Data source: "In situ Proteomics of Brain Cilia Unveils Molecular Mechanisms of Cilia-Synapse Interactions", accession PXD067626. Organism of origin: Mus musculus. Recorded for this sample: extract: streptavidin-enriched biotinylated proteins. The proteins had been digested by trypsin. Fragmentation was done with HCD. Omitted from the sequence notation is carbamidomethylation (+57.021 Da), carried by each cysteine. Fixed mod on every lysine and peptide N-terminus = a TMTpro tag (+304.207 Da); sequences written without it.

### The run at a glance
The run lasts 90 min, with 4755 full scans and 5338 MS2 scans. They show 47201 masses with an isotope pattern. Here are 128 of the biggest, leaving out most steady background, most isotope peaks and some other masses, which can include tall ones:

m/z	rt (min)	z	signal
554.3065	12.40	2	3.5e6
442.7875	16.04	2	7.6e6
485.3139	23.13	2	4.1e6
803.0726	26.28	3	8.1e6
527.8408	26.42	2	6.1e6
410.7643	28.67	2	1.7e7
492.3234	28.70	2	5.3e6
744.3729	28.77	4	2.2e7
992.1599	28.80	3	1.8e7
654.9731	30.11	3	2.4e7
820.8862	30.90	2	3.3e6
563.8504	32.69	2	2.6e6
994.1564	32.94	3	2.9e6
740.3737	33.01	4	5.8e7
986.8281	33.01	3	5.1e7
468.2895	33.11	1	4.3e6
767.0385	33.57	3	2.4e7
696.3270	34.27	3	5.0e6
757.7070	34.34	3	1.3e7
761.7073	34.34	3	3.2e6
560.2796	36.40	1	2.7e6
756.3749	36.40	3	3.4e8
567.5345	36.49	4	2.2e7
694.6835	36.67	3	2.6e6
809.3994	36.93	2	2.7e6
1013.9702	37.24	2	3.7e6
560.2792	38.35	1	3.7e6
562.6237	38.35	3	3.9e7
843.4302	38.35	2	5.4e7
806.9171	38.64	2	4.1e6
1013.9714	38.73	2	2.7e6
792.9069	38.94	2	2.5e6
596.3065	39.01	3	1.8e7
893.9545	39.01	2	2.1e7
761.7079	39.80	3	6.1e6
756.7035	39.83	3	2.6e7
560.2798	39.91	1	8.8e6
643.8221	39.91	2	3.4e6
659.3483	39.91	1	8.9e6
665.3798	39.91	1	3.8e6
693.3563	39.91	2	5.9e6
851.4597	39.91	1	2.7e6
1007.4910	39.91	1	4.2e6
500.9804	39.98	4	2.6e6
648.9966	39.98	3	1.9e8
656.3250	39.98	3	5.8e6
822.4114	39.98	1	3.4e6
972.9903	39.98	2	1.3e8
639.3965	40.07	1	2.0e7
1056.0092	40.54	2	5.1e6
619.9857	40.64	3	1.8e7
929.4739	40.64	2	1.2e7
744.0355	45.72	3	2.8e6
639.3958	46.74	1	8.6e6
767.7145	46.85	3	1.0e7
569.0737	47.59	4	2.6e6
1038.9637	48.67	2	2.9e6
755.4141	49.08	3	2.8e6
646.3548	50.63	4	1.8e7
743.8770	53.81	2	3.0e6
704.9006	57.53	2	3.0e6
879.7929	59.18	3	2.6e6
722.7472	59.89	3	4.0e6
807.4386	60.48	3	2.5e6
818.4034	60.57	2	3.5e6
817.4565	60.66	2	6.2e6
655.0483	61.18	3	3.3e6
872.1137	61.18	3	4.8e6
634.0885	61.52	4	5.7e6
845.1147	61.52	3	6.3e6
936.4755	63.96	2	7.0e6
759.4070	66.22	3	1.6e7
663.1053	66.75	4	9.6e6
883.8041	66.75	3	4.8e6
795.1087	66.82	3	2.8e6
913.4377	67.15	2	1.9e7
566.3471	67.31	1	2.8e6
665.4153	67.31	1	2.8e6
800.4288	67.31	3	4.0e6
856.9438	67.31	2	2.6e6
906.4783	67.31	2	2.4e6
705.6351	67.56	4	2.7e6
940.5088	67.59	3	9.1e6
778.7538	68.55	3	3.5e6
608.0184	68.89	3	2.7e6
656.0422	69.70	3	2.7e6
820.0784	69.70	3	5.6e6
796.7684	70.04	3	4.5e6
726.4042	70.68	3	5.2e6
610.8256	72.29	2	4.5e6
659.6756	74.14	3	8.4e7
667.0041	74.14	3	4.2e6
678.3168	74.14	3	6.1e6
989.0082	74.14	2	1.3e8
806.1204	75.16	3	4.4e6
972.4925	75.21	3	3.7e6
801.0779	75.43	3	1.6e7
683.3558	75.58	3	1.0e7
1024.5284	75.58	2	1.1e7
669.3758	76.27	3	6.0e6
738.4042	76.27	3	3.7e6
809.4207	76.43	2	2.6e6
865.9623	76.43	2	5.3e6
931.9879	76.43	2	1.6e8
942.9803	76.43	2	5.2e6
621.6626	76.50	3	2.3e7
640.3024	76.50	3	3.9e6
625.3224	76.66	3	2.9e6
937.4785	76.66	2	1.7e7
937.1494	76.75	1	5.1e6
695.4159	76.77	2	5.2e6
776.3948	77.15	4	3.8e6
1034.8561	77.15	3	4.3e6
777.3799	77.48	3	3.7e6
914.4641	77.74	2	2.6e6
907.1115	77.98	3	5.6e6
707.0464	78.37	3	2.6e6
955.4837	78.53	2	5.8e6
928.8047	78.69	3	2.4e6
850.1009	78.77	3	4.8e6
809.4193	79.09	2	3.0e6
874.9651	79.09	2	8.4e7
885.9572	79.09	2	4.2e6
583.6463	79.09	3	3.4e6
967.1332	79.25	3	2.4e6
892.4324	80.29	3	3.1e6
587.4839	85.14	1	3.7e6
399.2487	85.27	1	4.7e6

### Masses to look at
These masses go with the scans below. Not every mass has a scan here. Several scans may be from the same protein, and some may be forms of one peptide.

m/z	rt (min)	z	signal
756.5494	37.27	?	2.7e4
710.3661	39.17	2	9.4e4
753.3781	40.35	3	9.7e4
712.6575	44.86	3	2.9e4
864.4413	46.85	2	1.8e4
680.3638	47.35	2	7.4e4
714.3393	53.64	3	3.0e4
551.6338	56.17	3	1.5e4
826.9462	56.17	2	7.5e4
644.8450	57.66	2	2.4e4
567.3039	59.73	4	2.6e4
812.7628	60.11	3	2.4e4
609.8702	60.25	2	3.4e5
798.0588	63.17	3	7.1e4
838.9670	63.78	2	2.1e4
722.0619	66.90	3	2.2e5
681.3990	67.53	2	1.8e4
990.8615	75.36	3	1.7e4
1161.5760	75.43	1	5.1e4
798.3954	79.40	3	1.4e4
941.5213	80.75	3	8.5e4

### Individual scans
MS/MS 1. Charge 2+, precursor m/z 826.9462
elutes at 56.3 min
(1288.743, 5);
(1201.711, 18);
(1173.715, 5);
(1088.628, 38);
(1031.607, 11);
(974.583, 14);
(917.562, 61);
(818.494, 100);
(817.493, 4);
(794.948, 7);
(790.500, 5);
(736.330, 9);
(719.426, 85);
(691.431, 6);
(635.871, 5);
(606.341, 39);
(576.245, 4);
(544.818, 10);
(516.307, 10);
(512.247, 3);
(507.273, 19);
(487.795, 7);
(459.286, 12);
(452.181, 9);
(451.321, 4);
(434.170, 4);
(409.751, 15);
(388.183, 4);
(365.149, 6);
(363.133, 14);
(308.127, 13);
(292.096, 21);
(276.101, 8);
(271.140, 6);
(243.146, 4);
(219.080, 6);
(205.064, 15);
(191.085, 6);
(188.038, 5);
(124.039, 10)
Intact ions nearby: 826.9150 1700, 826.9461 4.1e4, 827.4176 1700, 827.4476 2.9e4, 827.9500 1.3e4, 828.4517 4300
Best match: SDVIVVGGGISGM(+15.99)AA
Estimated probability: 0.99
Alternatives: none
Protein: Amine oxidase [flavin-containing] B (Maob, Q8BW75)
Peak identities: 191.085 -> int. M(+15.99)A-CO | 205.064 -> int. GM(+15.99) | 219.080 -> int. M(+15.99)A | 271.140 -> int. VGGG | 276.101 -> int. GM(+15.99)A | 292.096 -> int. SGM(+15.99) | 308.127 -> y3+ | 363.133 -> int. SGM(+15.99)A | 365.149 -> y4+ | 388.183 -> y5-CH4SO+ | 434.170 -> y5-H2O+ | 452.181 -> y5+ | 507.273 -> b2+ | 606.341 -> b3+ | 691.431 -> a4+ | 719.426 -> b4+ | 736.330 -> y9+ | 790.500 -> a5+ | 794.948 -> p-CH4SO++ | 818.494 -> b5+ | 917.562 -> b6+ | 974.583 -> b7+ | 1031.607 -> b8+ | 1088.628 -> b9+ | 1173.715 -> a10+ | 1201.711 -> b10+ | 1288.743 -> b11+

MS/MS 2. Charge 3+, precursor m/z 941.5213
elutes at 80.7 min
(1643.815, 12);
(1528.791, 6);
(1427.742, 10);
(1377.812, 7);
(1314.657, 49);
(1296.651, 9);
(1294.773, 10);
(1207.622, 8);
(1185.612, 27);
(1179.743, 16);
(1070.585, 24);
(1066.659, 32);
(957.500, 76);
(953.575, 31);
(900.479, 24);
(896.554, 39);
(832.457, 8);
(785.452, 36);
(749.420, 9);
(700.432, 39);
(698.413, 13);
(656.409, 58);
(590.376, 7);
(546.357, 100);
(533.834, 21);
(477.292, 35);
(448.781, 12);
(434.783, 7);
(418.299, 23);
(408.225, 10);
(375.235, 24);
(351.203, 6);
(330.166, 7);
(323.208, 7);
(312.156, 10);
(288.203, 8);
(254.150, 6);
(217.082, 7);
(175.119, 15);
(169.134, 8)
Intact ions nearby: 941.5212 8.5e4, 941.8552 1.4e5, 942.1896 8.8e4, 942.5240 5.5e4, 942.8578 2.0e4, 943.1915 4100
Best match: LQPGPVGLLDTIEDLGDEPALSLR
Estimated probability: 0.99
Alternatives: none
Protein: Receptor expression-enhancing protein 2 (Reep2, Q8VCD6)
Peak identities: 175.119 -> y1+ | 217.082 -> int. DT | 254.150 -> int. GPV | 288.203 -> y2+ | 312.156 -> int. LDT-H2O | 330.166 -> int. LDT | 351.203 -> int. PGPV | 375.235 -> y3+ | 408.225 -> int. PGPVG | 418.299 -> b1+ | 546.357 -> b2+ | 656.409 -> y6+ | 700.432 -> b4+ | 785.452 -> y7+ | 896.554 -> b6+ | 900.479 -> y8+ | 953.575 -> b7+ | 957.500 -> y9+ | 1066.659 -> b8+ | 1070.585 -> y10+ | 1179.743 -> b9+ | 1185.612 -> y11+ | 1294.773 -> b10+ | 1296.651 -> y12-H2O+ | 1314.657 -> y12+ | 1377.812 -> b11-H2O+ | 1427.742 -> y13+ | 1528.791 -> y14+ | 1643.815 -> y15+

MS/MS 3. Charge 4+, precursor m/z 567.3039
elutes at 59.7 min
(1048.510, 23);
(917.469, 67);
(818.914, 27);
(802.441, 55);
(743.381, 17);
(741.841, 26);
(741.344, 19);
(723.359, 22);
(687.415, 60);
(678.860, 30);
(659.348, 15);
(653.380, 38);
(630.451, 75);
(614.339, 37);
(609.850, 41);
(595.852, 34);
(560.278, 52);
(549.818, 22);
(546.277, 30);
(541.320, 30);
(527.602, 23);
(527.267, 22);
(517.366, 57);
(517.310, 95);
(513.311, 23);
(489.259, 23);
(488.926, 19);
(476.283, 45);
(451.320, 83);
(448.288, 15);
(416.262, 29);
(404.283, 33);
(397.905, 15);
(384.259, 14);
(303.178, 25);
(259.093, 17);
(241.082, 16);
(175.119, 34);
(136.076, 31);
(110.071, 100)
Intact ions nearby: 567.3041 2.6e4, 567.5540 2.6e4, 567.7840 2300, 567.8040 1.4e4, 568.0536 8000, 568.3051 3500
Best match: VILHQEGHMDDGLTLQR
Estimated probability: 0.99
Alternatives: none
Protein: Ryanodine receptor 3 (Ryr3, A2AGL3)
Peak identities: 110.071 -> Imm-H | 175.119 -> y1+ | 303.178 -> y2+ | 384.259 -> b4++ | 404.283 -> b1+ | 416.262 -> y3+ | 448.288 -> b5++ | 488.926 -> b10+++ | 489.259 -> b10+++ isotope | 517.310 -> y4+ | 517.366 -> b2+ | 527.267 -> b11+++ | 527.602 -> b11+++ isotope | 541.320 -> b7++ | 546.277 -> b12+++ | 609.850 -> b8++ | 630.451 -> b3+ | 687.415 -> y6+ | 741.344 -> y13-H2O++ | 741.841 -> y13-NH3++ | 802.441 -> y7+ | 818.914 -> b12++ | 917.469 -> y8+ | 1048.510 -> y9+

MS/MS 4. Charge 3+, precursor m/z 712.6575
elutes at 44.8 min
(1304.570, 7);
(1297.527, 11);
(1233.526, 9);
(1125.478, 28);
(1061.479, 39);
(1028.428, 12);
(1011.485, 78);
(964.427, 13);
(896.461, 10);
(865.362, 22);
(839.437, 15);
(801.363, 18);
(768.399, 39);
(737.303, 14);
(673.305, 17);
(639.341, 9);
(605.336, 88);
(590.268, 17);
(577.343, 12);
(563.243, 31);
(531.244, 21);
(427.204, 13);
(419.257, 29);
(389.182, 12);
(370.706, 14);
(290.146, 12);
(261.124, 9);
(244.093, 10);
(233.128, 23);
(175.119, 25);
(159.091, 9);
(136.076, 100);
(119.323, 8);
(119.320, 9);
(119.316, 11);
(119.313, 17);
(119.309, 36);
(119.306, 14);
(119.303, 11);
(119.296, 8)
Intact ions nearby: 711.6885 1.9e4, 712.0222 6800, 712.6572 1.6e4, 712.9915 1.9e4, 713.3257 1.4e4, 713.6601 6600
Best match: NWYAGDPYQM(+15.99)YHDR
Estimated probability: 0.99
Alternatives: none
Protein: Large ribosomal subunit protein bL35m (Mrpl35, Q9CQL6)
Peak identities: 136.076 -> Imm-Y | 159.091 -> Imm-W | 175.119 -> y1+ | 233.128 -> int. PY-CO | 244.093 -> int. AGD | 261.124 -> int. PY | 290.146 -> y2+ | 389.182 -> int. PYQ | 419.257 -> b1+ | 427.204 -> y3+ | 531.244 -> y8-CH4SO++ | 563.243 -> y8++ | 577.343 -> a2+ | 590.268 -> y4+ | 605.336 -> b2+ | 673.305 -> y5-CH4SO+ | 737.303 -> y5+ | 768.399 -> b3+ | 801.363 -> y6-CH4SO+ | 839.437 -> b4+ | 865.362 -> y6+ | 896.461 -> b5+ | 964.427 -> y7-CH4SO+ | 1011.485 -> b6+ | 1028.428 -> y7+ | 1061.479 -> y8-CH4SO+ | 1125.478 -> y8+ | 1233.526 -> y10-CH4SO+ | 1297.527 -> y10+ | 1304.570 -> y11-CH4SO+

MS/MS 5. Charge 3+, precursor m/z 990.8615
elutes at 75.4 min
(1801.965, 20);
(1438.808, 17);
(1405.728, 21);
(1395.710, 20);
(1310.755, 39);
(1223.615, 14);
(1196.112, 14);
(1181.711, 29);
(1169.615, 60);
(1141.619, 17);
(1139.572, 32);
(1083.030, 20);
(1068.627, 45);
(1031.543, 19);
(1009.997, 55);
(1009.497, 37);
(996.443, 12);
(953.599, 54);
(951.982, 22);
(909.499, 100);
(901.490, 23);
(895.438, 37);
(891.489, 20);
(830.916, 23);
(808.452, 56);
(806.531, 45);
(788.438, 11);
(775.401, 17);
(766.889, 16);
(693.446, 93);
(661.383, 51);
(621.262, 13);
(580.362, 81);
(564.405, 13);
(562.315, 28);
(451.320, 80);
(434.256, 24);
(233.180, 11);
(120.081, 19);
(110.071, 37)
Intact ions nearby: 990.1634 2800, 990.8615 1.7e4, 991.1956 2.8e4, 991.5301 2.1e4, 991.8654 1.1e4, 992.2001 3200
Best match: EQVFTPYPEHQELDFLIEK
Estimated probability: 0.99
Alternatives: none
Protein: FAST kinase domain-containing protein 4 (Tbrg4, Q91YM4)
Peak identities: 110.071 -> Imm-H | 120.081 -> Imm-F | 434.256 -> b1+ | 451.320 -> y1+ | 562.315 -> b2+ | 580.362 -> y2+ | 621.262 -> int. PEHQE | 661.383 -> b3+ | 693.446 -> y3+ | 766.889 -> b10++ | 788.438 -> y10++ | 806.531 -> y4+ | 808.452 -> b4+ | 830.916 -> b11++ | 891.489 -> b5-H2O+ | 895.438 -> b12++ | 901.490 -> y12++ | 909.499 -> b5+ | 951.982 -> b13++ | 953.599 -> y5+ | 1009.497 -> b14++ | 1009.997 -> b14++ isotope | 1031.543 -> y14++ | 1068.627 -> y6+ | 1083.030 -> b15++ | 1139.572 -> b16++ | 1141.619 -> a7+ | 1169.615 -> b7+ | 1181.711 -> y7+ | 1196.112 -> b17++ | 1310.755 -> y8+ | 1395.710 -> b9+ | 1438.808 -> y9+ | 1801.965 -> y12+

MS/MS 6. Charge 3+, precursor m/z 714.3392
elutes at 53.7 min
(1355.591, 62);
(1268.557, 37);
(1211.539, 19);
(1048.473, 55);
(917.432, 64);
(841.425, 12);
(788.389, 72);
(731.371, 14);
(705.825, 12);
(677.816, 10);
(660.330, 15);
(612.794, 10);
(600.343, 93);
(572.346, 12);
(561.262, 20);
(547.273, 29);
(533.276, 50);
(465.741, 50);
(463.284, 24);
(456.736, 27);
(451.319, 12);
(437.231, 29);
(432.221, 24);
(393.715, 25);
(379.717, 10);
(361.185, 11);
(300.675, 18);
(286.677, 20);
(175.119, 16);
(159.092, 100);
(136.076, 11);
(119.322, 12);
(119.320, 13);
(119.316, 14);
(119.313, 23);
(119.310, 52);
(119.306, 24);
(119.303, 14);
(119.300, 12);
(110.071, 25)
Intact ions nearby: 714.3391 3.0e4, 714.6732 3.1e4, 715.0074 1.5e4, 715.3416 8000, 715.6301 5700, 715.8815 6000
Best match: ASHWSGYMEGAVEAGER
Estimated probability: 0.99
Alternatives: none
Protein: Amine oxidase [flavin-containing] B (Maob, Q8BW75)
Peak identities: 110.071 -> Imm-H | 136.076 -> Imm-Y | 159.092 -> Imm-W | 175.119 -> y1+ | 300.675 -> b3++ | 361.185 -> y3+ | 393.715 -> b4++ | 432.221 -> y4+ | 437.231 -> b5++ | 456.736 -> b6-H2O++ | 463.284 -> b2+ | 465.741 -> b6++ | 547.273 -> b7++ | 561.262 -> y5+ | 572.346 -> a3+ | 600.343 -> b3+ | 612.794 -> b8++ | 660.330 -> y6+ | 705.825 -> b10++ | 731.371 -> y7+ | 788.389 -> y8+ | 917.432 -> y9+ | 1048.473 -> y10+ | 1211.539 -> y11+ | 1268.557 -> y12+ | 1355.591 -> y13+

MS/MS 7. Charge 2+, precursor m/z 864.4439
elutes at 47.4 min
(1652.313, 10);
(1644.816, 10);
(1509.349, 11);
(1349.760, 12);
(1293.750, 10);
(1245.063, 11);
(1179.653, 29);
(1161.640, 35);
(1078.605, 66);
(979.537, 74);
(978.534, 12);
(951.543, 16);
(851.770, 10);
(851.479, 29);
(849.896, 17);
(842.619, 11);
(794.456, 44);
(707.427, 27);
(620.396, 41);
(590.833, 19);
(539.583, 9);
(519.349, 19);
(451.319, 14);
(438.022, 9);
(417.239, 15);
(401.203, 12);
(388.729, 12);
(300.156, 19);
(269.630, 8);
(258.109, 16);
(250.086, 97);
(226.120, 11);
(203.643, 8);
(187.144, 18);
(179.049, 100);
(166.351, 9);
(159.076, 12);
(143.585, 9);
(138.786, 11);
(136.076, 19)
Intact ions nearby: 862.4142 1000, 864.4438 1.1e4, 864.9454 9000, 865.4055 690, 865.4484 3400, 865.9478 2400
Best match: TLTSSGQVTLGEAC
Estimated probability: 0.99
Alternatives: none
Protein: Kinesin-like protein KIF21A (Kif21a, Q9QXL2)
Peak identities: 179.049 -> y1+ | 250.086 -> y2+ | 258.109 -> int. GEA | 300.156 -> int. LGE | 401.203 -> int. TLGE | 519.349 -> b2+ | 620.396 -> b3+ | 707.427 -> b4+ | 794.456 -> b5+ | 851.479 -> b6+ | 951.543 -> a7+ | 979.537 -> b7+ | 1078.605 -> b8+ | 1161.640 -> b9-H2O+ | 1179.653 -> b9+ | 1349.760 -> b11+

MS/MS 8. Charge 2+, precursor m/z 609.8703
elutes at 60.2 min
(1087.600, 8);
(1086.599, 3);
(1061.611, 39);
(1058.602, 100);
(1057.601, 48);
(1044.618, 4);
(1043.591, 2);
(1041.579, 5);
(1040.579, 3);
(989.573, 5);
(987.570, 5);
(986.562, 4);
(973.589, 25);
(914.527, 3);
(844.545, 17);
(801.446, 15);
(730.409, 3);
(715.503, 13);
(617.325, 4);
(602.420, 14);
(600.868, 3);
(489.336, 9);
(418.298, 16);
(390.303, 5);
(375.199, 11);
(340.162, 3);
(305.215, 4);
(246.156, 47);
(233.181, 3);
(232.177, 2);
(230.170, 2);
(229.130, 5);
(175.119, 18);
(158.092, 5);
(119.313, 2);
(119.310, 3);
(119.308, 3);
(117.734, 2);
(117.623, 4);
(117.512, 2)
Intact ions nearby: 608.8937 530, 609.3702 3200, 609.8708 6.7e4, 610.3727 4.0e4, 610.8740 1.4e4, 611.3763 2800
Best match: IALLEEAR
Estimated probability: 0.95
Alternatives: none
Protein: Ezrin (Ezr, P26040) (or a close relative)
Peak identities: 158.092 -> y1-NH3+ | 175.119 -> y1+ | 229.130 -> y2-NH3+ | 246.156 -> y2+ | 305.215 -> whole tag | 375.199 -> y3+ | 390.303 -> a1+ | 418.298 -> b1+ | 489.336 -> b2+ | 600.868 -> p-H2O++ | 602.420 -> b3+ | 617.325 -> y5+ | 715.503 -> b4+ | 730.409 -> y6+ | 801.446 -> y7+ | 844.545 -> b5+ | 973.589 -> b6+ | 1044.618 -> b7+

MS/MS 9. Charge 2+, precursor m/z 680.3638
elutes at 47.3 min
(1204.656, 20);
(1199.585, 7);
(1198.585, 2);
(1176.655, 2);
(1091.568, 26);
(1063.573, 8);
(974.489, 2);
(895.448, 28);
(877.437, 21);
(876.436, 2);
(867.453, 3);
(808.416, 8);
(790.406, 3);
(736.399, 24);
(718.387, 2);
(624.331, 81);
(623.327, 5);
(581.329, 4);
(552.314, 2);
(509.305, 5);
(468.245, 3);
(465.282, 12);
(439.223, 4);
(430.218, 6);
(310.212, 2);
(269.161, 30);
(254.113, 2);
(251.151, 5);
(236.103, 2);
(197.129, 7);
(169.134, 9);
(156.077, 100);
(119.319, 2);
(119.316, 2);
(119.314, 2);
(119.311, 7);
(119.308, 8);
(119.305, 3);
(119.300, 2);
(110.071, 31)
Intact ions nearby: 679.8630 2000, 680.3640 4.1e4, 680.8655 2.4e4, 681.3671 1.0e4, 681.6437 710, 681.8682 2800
Best match: GFDPSSPVLH
Estimated probability: 0.99
Alternatives: none
Protein: Syntaxin-binding protein 1 (Stxbp1, O08599)
Peak identities: 110.071 -> Imm-H | 156.077 -> y1+ | 169.134 -> int. PV-CO | 197.129 -> int. PV | 251.151 -> y2-H2O+ | 269.161 -> y2+ | 310.212 -> int. PVL | 465.282 -> y4+ | 468.245 -> int. PSSPV | 509.305 -> b2+ | 552.314 -> y5+ | 581.329 -> int. PSSPVL | 624.331 -> b3+ | 718.387 -> y7-H2O+ | 736.399 -> y7+ | 790.406 -> b5-H2O+ | 808.416 -> b5+ | 867.453 -> a6+ | 877.437 -> b6-H2O+ | 895.448 -> b6+ | 974.489 -> b7-H2O+ | 1063.573 -> a8+ | 1091.568 -> b8+ | 1176.655 -> a9+ | 1204.656 -> b9+

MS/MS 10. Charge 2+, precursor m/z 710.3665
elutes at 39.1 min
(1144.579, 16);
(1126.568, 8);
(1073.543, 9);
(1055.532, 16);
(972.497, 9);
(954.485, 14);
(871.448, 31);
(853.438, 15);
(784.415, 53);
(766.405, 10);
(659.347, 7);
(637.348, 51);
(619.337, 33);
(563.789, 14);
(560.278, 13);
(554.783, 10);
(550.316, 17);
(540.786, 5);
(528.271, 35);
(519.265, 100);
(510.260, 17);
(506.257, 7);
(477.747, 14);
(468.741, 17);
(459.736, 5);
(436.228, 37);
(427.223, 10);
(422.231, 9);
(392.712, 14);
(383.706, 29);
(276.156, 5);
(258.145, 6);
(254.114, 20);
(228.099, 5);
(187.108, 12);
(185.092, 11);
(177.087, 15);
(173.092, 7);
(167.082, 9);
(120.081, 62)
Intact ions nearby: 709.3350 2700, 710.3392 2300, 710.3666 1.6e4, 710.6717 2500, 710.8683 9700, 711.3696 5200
Best match: SSASFSTTAVSA
Estimated probability: 0.99
Alternatives: none
Protein: Syntaxin-binding protein 1 (Stxbp1, O08599)
Peak identities: 120.081 -> Imm-F | 173.092 -> int. TA | 177.087 -> y2+ | 187.108 -> int. VS | 258.145 -> y3-H2O+ | 276.156 -> y3+ | 550.316 -> b3+ | 619.337 -> b4-H2O+ | 637.348 -> b4+ | 766.405 -> b5-H2O+ | 784.415 -> b5+ | 853.438 -> b6-H2O+ | 871.448 -> b6+ | 954.485 -> b7-H2O+ | 972.497 -> b7+ | 1055.532 -> b8-H2O+ | 1073.543 -> b8+ | 1126.568 -> b9-H2O+ | 1144.579 -> b9+

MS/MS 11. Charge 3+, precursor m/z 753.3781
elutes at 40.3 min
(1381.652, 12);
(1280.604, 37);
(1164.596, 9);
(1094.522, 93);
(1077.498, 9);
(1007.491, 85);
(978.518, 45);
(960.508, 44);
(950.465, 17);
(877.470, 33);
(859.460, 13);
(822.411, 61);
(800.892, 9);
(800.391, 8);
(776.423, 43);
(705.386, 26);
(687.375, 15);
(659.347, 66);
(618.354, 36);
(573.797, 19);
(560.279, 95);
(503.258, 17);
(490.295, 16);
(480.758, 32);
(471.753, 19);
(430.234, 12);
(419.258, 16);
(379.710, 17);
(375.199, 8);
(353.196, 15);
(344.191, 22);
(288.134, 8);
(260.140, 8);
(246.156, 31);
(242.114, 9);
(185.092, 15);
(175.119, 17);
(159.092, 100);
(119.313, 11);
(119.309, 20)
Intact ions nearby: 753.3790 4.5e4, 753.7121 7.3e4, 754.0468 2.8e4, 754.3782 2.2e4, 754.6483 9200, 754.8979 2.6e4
Best match: NAQSATTWSGQYVGGAEAR
Estimated probability: 0.75
Alternatives: none
Peak identities: 159.092 -> Imm-W | 175.119 -> y1+ | 246.156 -> y2+ | 260.140 -> int. TW-CO | 288.134 -> int. TW | 375.199 -> y3+ | 419.258 -> b1+ | 490.295 -> b2+ | 503.258 -> y5+ | 560.279 -> y6+ | 618.354 -> b3+ | 659.347 -> y7+ | 687.375 -> b4-H2O+ | 705.386 -> b4+ | 776.423 -> b5+ | 822.411 -> y8+ | 859.460 -> b6-H2O+ | 877.470 -> b6+ | 950.465 -> y9+ | 960.508 -> b7-H2O+ | 978.518 -> b7+ | 1007.491 -> y10+ | 1077.498 -> y11-NH3+ | 1094.522 -> y11+ | 1164.596 -> b8+ | 1280.604 -> y12+ | 1381.652 -> y13+

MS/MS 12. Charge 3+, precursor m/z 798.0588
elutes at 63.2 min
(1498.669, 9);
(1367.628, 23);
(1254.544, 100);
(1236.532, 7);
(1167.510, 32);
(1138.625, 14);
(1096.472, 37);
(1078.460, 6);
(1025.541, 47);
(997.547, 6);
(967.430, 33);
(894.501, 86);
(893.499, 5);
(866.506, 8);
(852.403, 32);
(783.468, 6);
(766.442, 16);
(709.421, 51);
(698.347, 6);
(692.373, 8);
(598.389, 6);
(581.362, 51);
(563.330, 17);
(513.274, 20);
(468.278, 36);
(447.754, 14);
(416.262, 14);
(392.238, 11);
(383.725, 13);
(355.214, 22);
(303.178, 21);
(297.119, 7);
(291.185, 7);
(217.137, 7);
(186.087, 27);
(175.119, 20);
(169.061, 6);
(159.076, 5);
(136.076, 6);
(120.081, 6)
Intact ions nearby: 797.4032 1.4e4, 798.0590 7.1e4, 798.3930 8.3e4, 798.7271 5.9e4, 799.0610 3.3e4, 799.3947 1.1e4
Best match: YLQGQMISAEDCEFIQR
Estimated probability: 0.99
Alternatives: none
Protein: V-type proton ATPase subunit H (Atp6v1h, Q8BVE3)
Peak identities: 120.081 -> Imm-F | 136.076 -> Imm-Y | 159.076 -> int. SA | 175.119 -> y1+ | 186.087 -> int. QG | 303.178 -> y2+ | 416.262 -> y3+ | 468.278 -> b1+ | 563.330 -> y4+ | 581.362 -> b2+ | 692.373 -> y5+ | 709.421 -> b3+ | 766.442 -> b4+ | 852.403 -> y6+ | 866.506 -> a5+ | 894.501 -> b5+ | 967.430 -> y7+ | 997.547 -> a6+ | 1025.541 -> b6+ | 1078.460 -> y8-H2O+ | 1096.472 -> y8+ | 1138.625 -> b7+ | 1167.510 -> y9+ | 1236.532 -> y10-H2O+ | 1254.544 -> y10+ | 1367.628 -> y11+ | 1498.669 -> y12+

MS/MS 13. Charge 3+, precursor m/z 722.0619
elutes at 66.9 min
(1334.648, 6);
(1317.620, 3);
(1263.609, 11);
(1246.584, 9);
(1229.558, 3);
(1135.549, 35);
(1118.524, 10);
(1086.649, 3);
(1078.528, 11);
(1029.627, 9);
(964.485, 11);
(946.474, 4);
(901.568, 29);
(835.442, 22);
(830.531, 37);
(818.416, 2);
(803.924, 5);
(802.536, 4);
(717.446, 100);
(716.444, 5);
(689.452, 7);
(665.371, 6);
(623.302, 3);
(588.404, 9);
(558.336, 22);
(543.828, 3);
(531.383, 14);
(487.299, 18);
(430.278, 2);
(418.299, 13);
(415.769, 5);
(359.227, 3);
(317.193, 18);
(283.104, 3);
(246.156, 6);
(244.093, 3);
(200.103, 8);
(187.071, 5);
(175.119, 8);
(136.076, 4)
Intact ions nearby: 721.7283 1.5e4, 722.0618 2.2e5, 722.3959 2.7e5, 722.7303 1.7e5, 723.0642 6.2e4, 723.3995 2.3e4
Best match: LLGEIAQGNENYAGIAAR
Estimated probability: 0.99
Alternatives: none
Protein: Talin-1 (Tln1, P26039)
Peak identities: 136.076 -> Imm-Y | 175.119 -> y1+ | 187.071 -> int. GE | 200.103 -> int. AQ | 244.093 -> int. NE | 246.156 -> y2+ | 317.193 -> y3+ | 418.299 -> b1+ | 430.278 -> y4+ | 487.299 -> y5+ | 531.383 -> b2+ | 558.336 -> y6+ | 588.404 -> b3+ | 623.302 -> y12-H2O++ | 689.452 -> a4+ | 717.446 -> b4+ | 802.536 -> a5+ | 818.416 -> y8-NH3+ | 830.531 -> b5+ | 835.442 -> y8+ | 901.568 -> b6+ | 946.474 -> y9-H2O+ | 964.485 -> y9+ | 1029.627 -> b7+ | 1078.528 -> y10+ | 1086.649 -> b8+ | 1118.524 -> y11-NH3+ | 1135.549 -> y11+ | 1246.584 -> y12-NH3+ | 1263.609 -> y12+ | 1317.620 -> y13-NH3+ | 1334.648 -> y13+

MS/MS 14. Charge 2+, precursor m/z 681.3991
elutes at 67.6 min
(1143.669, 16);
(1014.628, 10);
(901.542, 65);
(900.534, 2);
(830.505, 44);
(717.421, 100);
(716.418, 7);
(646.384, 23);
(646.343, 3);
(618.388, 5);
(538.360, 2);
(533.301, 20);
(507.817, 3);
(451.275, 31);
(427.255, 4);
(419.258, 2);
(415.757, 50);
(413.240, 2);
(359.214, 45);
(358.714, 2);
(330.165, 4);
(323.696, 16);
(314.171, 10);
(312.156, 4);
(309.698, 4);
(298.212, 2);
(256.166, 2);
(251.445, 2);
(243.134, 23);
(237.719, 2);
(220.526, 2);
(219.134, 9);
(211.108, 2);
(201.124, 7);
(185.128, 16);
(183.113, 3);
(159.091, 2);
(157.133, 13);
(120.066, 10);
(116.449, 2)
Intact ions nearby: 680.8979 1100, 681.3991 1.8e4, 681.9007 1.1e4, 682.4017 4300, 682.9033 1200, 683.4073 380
Best match: NNIALALEVT
Estimated probability: 0.99
Alternatives: none
Protein: ATP synthase peripheral stalk subunit b, mitochondrial (Atp5pb, Q9CQQ7)
Peak identities: 120.066 -> y1+ | 157.133 -> int. IA-CO | 185.128 -> int. IA | 201.124 -> y2-H2O+ | 219.134 -> y2+ | 243.134 -> int. LE | 256.166 -> int. ALA | 298.212 -> int. IAL | 314.171 -> int. ALE | 330.165 -> y3-H2O+ | 413.240 -> int. ALEV | 419.258 -> b1+ | 427.255 -> int. LALE | 533.301 -> b2+ | 618.388 -> a3+ | 646.384 -> b3+ | 716.418 -> y7+ | 717.421 -> b4+ | 830.505 -> b5+ | 901.542 -> b6+ | 1014.628 -> b7+ | 1143.669 -> b8+

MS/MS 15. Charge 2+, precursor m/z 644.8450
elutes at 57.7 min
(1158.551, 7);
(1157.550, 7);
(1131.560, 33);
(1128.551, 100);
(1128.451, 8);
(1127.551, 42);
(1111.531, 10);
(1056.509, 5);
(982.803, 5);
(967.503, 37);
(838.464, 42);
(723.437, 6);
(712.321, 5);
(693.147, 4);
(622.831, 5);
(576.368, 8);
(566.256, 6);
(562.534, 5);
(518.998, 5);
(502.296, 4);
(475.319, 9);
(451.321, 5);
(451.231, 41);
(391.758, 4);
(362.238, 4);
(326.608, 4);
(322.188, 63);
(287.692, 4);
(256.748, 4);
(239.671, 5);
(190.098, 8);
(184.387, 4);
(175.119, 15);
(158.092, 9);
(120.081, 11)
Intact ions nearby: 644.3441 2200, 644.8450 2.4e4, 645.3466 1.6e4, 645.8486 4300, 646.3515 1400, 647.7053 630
Best match: GITFDEFR
Estimated probability: 0.99
Alternatives: none
Protein: Calcium uptake protein 3, mitochondrial (Micu3, Q9CTY5)
Peak identities: 120.081 -> Imm-F | 158.092 -> y1-NH3+ | 175.119 -> y1+ | 322.188 -> y2+ | 362.238 -> b1+ | 451.231 -> y3+ | 475.319 -> b2+ | 566.256 -> y4+ | 576.368 -> b3+ | 723.437 -> b4+ | 838.464 -> b5+ | 967.503 -> b6+

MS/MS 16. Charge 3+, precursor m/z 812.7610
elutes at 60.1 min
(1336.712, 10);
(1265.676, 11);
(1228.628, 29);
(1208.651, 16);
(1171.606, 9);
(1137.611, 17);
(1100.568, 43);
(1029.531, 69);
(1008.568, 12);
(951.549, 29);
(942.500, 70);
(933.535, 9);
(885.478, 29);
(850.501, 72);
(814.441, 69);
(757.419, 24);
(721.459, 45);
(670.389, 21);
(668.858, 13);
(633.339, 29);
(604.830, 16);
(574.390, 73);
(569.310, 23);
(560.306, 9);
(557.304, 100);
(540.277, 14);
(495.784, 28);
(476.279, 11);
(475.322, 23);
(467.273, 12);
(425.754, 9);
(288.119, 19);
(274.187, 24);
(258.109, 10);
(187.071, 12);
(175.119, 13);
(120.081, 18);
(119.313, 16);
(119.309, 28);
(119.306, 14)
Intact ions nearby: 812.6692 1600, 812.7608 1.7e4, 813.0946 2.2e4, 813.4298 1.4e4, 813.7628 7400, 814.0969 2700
Best match: AVVFETGEAGAASGAGSLPGEVR
Estimated probability: 0.99
Alternatives: none
Protein: Microtubule-associated protein 1A (Map1a, Q9QYR6)
Peak identities: 120.081 -> Imm-F | 175.119 -> y1+ | 187.071 -> int. GE | 258.109 -> int. GEA | 274.187 -> y2+ | 288.119 -> int. ETG | 475.322 -> b2+ | 540.277 -> y5-NH3+ | 557.304 -> y5+ | 574.390 -> b3+ | 670.389 -> y6+ | 721.459 -> b4+ | 757.419 -> y7+ | 814.441 -> y8+ | 850.501 -> b5+ | 885.478 -> y9+ | 933.535 -> b6-H2O+ | 942.500 -> y10+ | 951.549 -> b6+ | 1008.568 -> b7+ | 1029.531 -> y11+ | 1100.568 -> y12+ | 1137.611 -> b8+ | 1171.606 -> y13+ | 1208.651 -> b9+ | 1228.628 -> y14+ | 1265.676 -> b10+ | 1336.712 -> b11+

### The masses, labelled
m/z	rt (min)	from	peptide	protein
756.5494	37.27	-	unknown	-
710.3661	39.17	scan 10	SSASFSTTAVSA	Stxbp1
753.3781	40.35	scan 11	NAQSATTWSGQYVGGAEAR (uncertain)	-
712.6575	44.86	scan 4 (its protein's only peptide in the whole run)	NWYAGDPYQM(+15.99)YHDR	Mrpl35 (rests on one peptide)
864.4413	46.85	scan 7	TLTSSGQVTLGEAC	Kif21a
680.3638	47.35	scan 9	GFDPSSPVLH	Stxbp1
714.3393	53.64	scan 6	ASHWSGYMEGAVEAGER	Maob
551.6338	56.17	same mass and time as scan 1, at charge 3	SDVIVVGGGISGM(+15.99)AA	Maob
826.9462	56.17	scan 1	SDVIVVGGGISGM(+15.99)AA	Maob
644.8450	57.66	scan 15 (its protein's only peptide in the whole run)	GITFDEFR	Micu3 (rests on one peptide)
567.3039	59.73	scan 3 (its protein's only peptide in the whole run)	VILHQEGHMDDGLTLQR	Ryr3 (rests on one peptide)
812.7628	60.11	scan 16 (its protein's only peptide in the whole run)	AVVFETGEAGAASGAGSLPGEVR	Map1a (rests on one peptide)
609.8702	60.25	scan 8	IALLEEAR	Ezr (or a close relative)
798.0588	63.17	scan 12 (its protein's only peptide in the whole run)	YLQGQMISAEDCEFIQR	Atp6v1h (rests on one peptide)
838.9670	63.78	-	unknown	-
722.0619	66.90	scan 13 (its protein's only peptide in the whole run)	LLGEIAQGNENYAGIAAR	Tln1 (rests on one peptide)
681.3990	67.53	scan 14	NNIALALEVT	Atp5pb
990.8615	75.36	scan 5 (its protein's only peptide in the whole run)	EQVFTPYPEHQELDFLIEK	Tbrg4 (rests on one peptide)
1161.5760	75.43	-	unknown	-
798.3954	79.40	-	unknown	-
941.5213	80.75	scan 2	LQPGPVGLLDTIEDLGDEPALSLR	Reep2

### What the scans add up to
- Scans 1 and 6: 2 peptides of Amine oxidase [flavin-containing] B (Maob, Q8BW75). These scans cover residues 5-19 and 429-445 of its 520 residues.
- Scans 9 and 10: 2 peptides of Syntaxin-binding protein 1 (Stxbp1, O08599). These scans cover residues 236-245 and 506-517 of its 594 residues.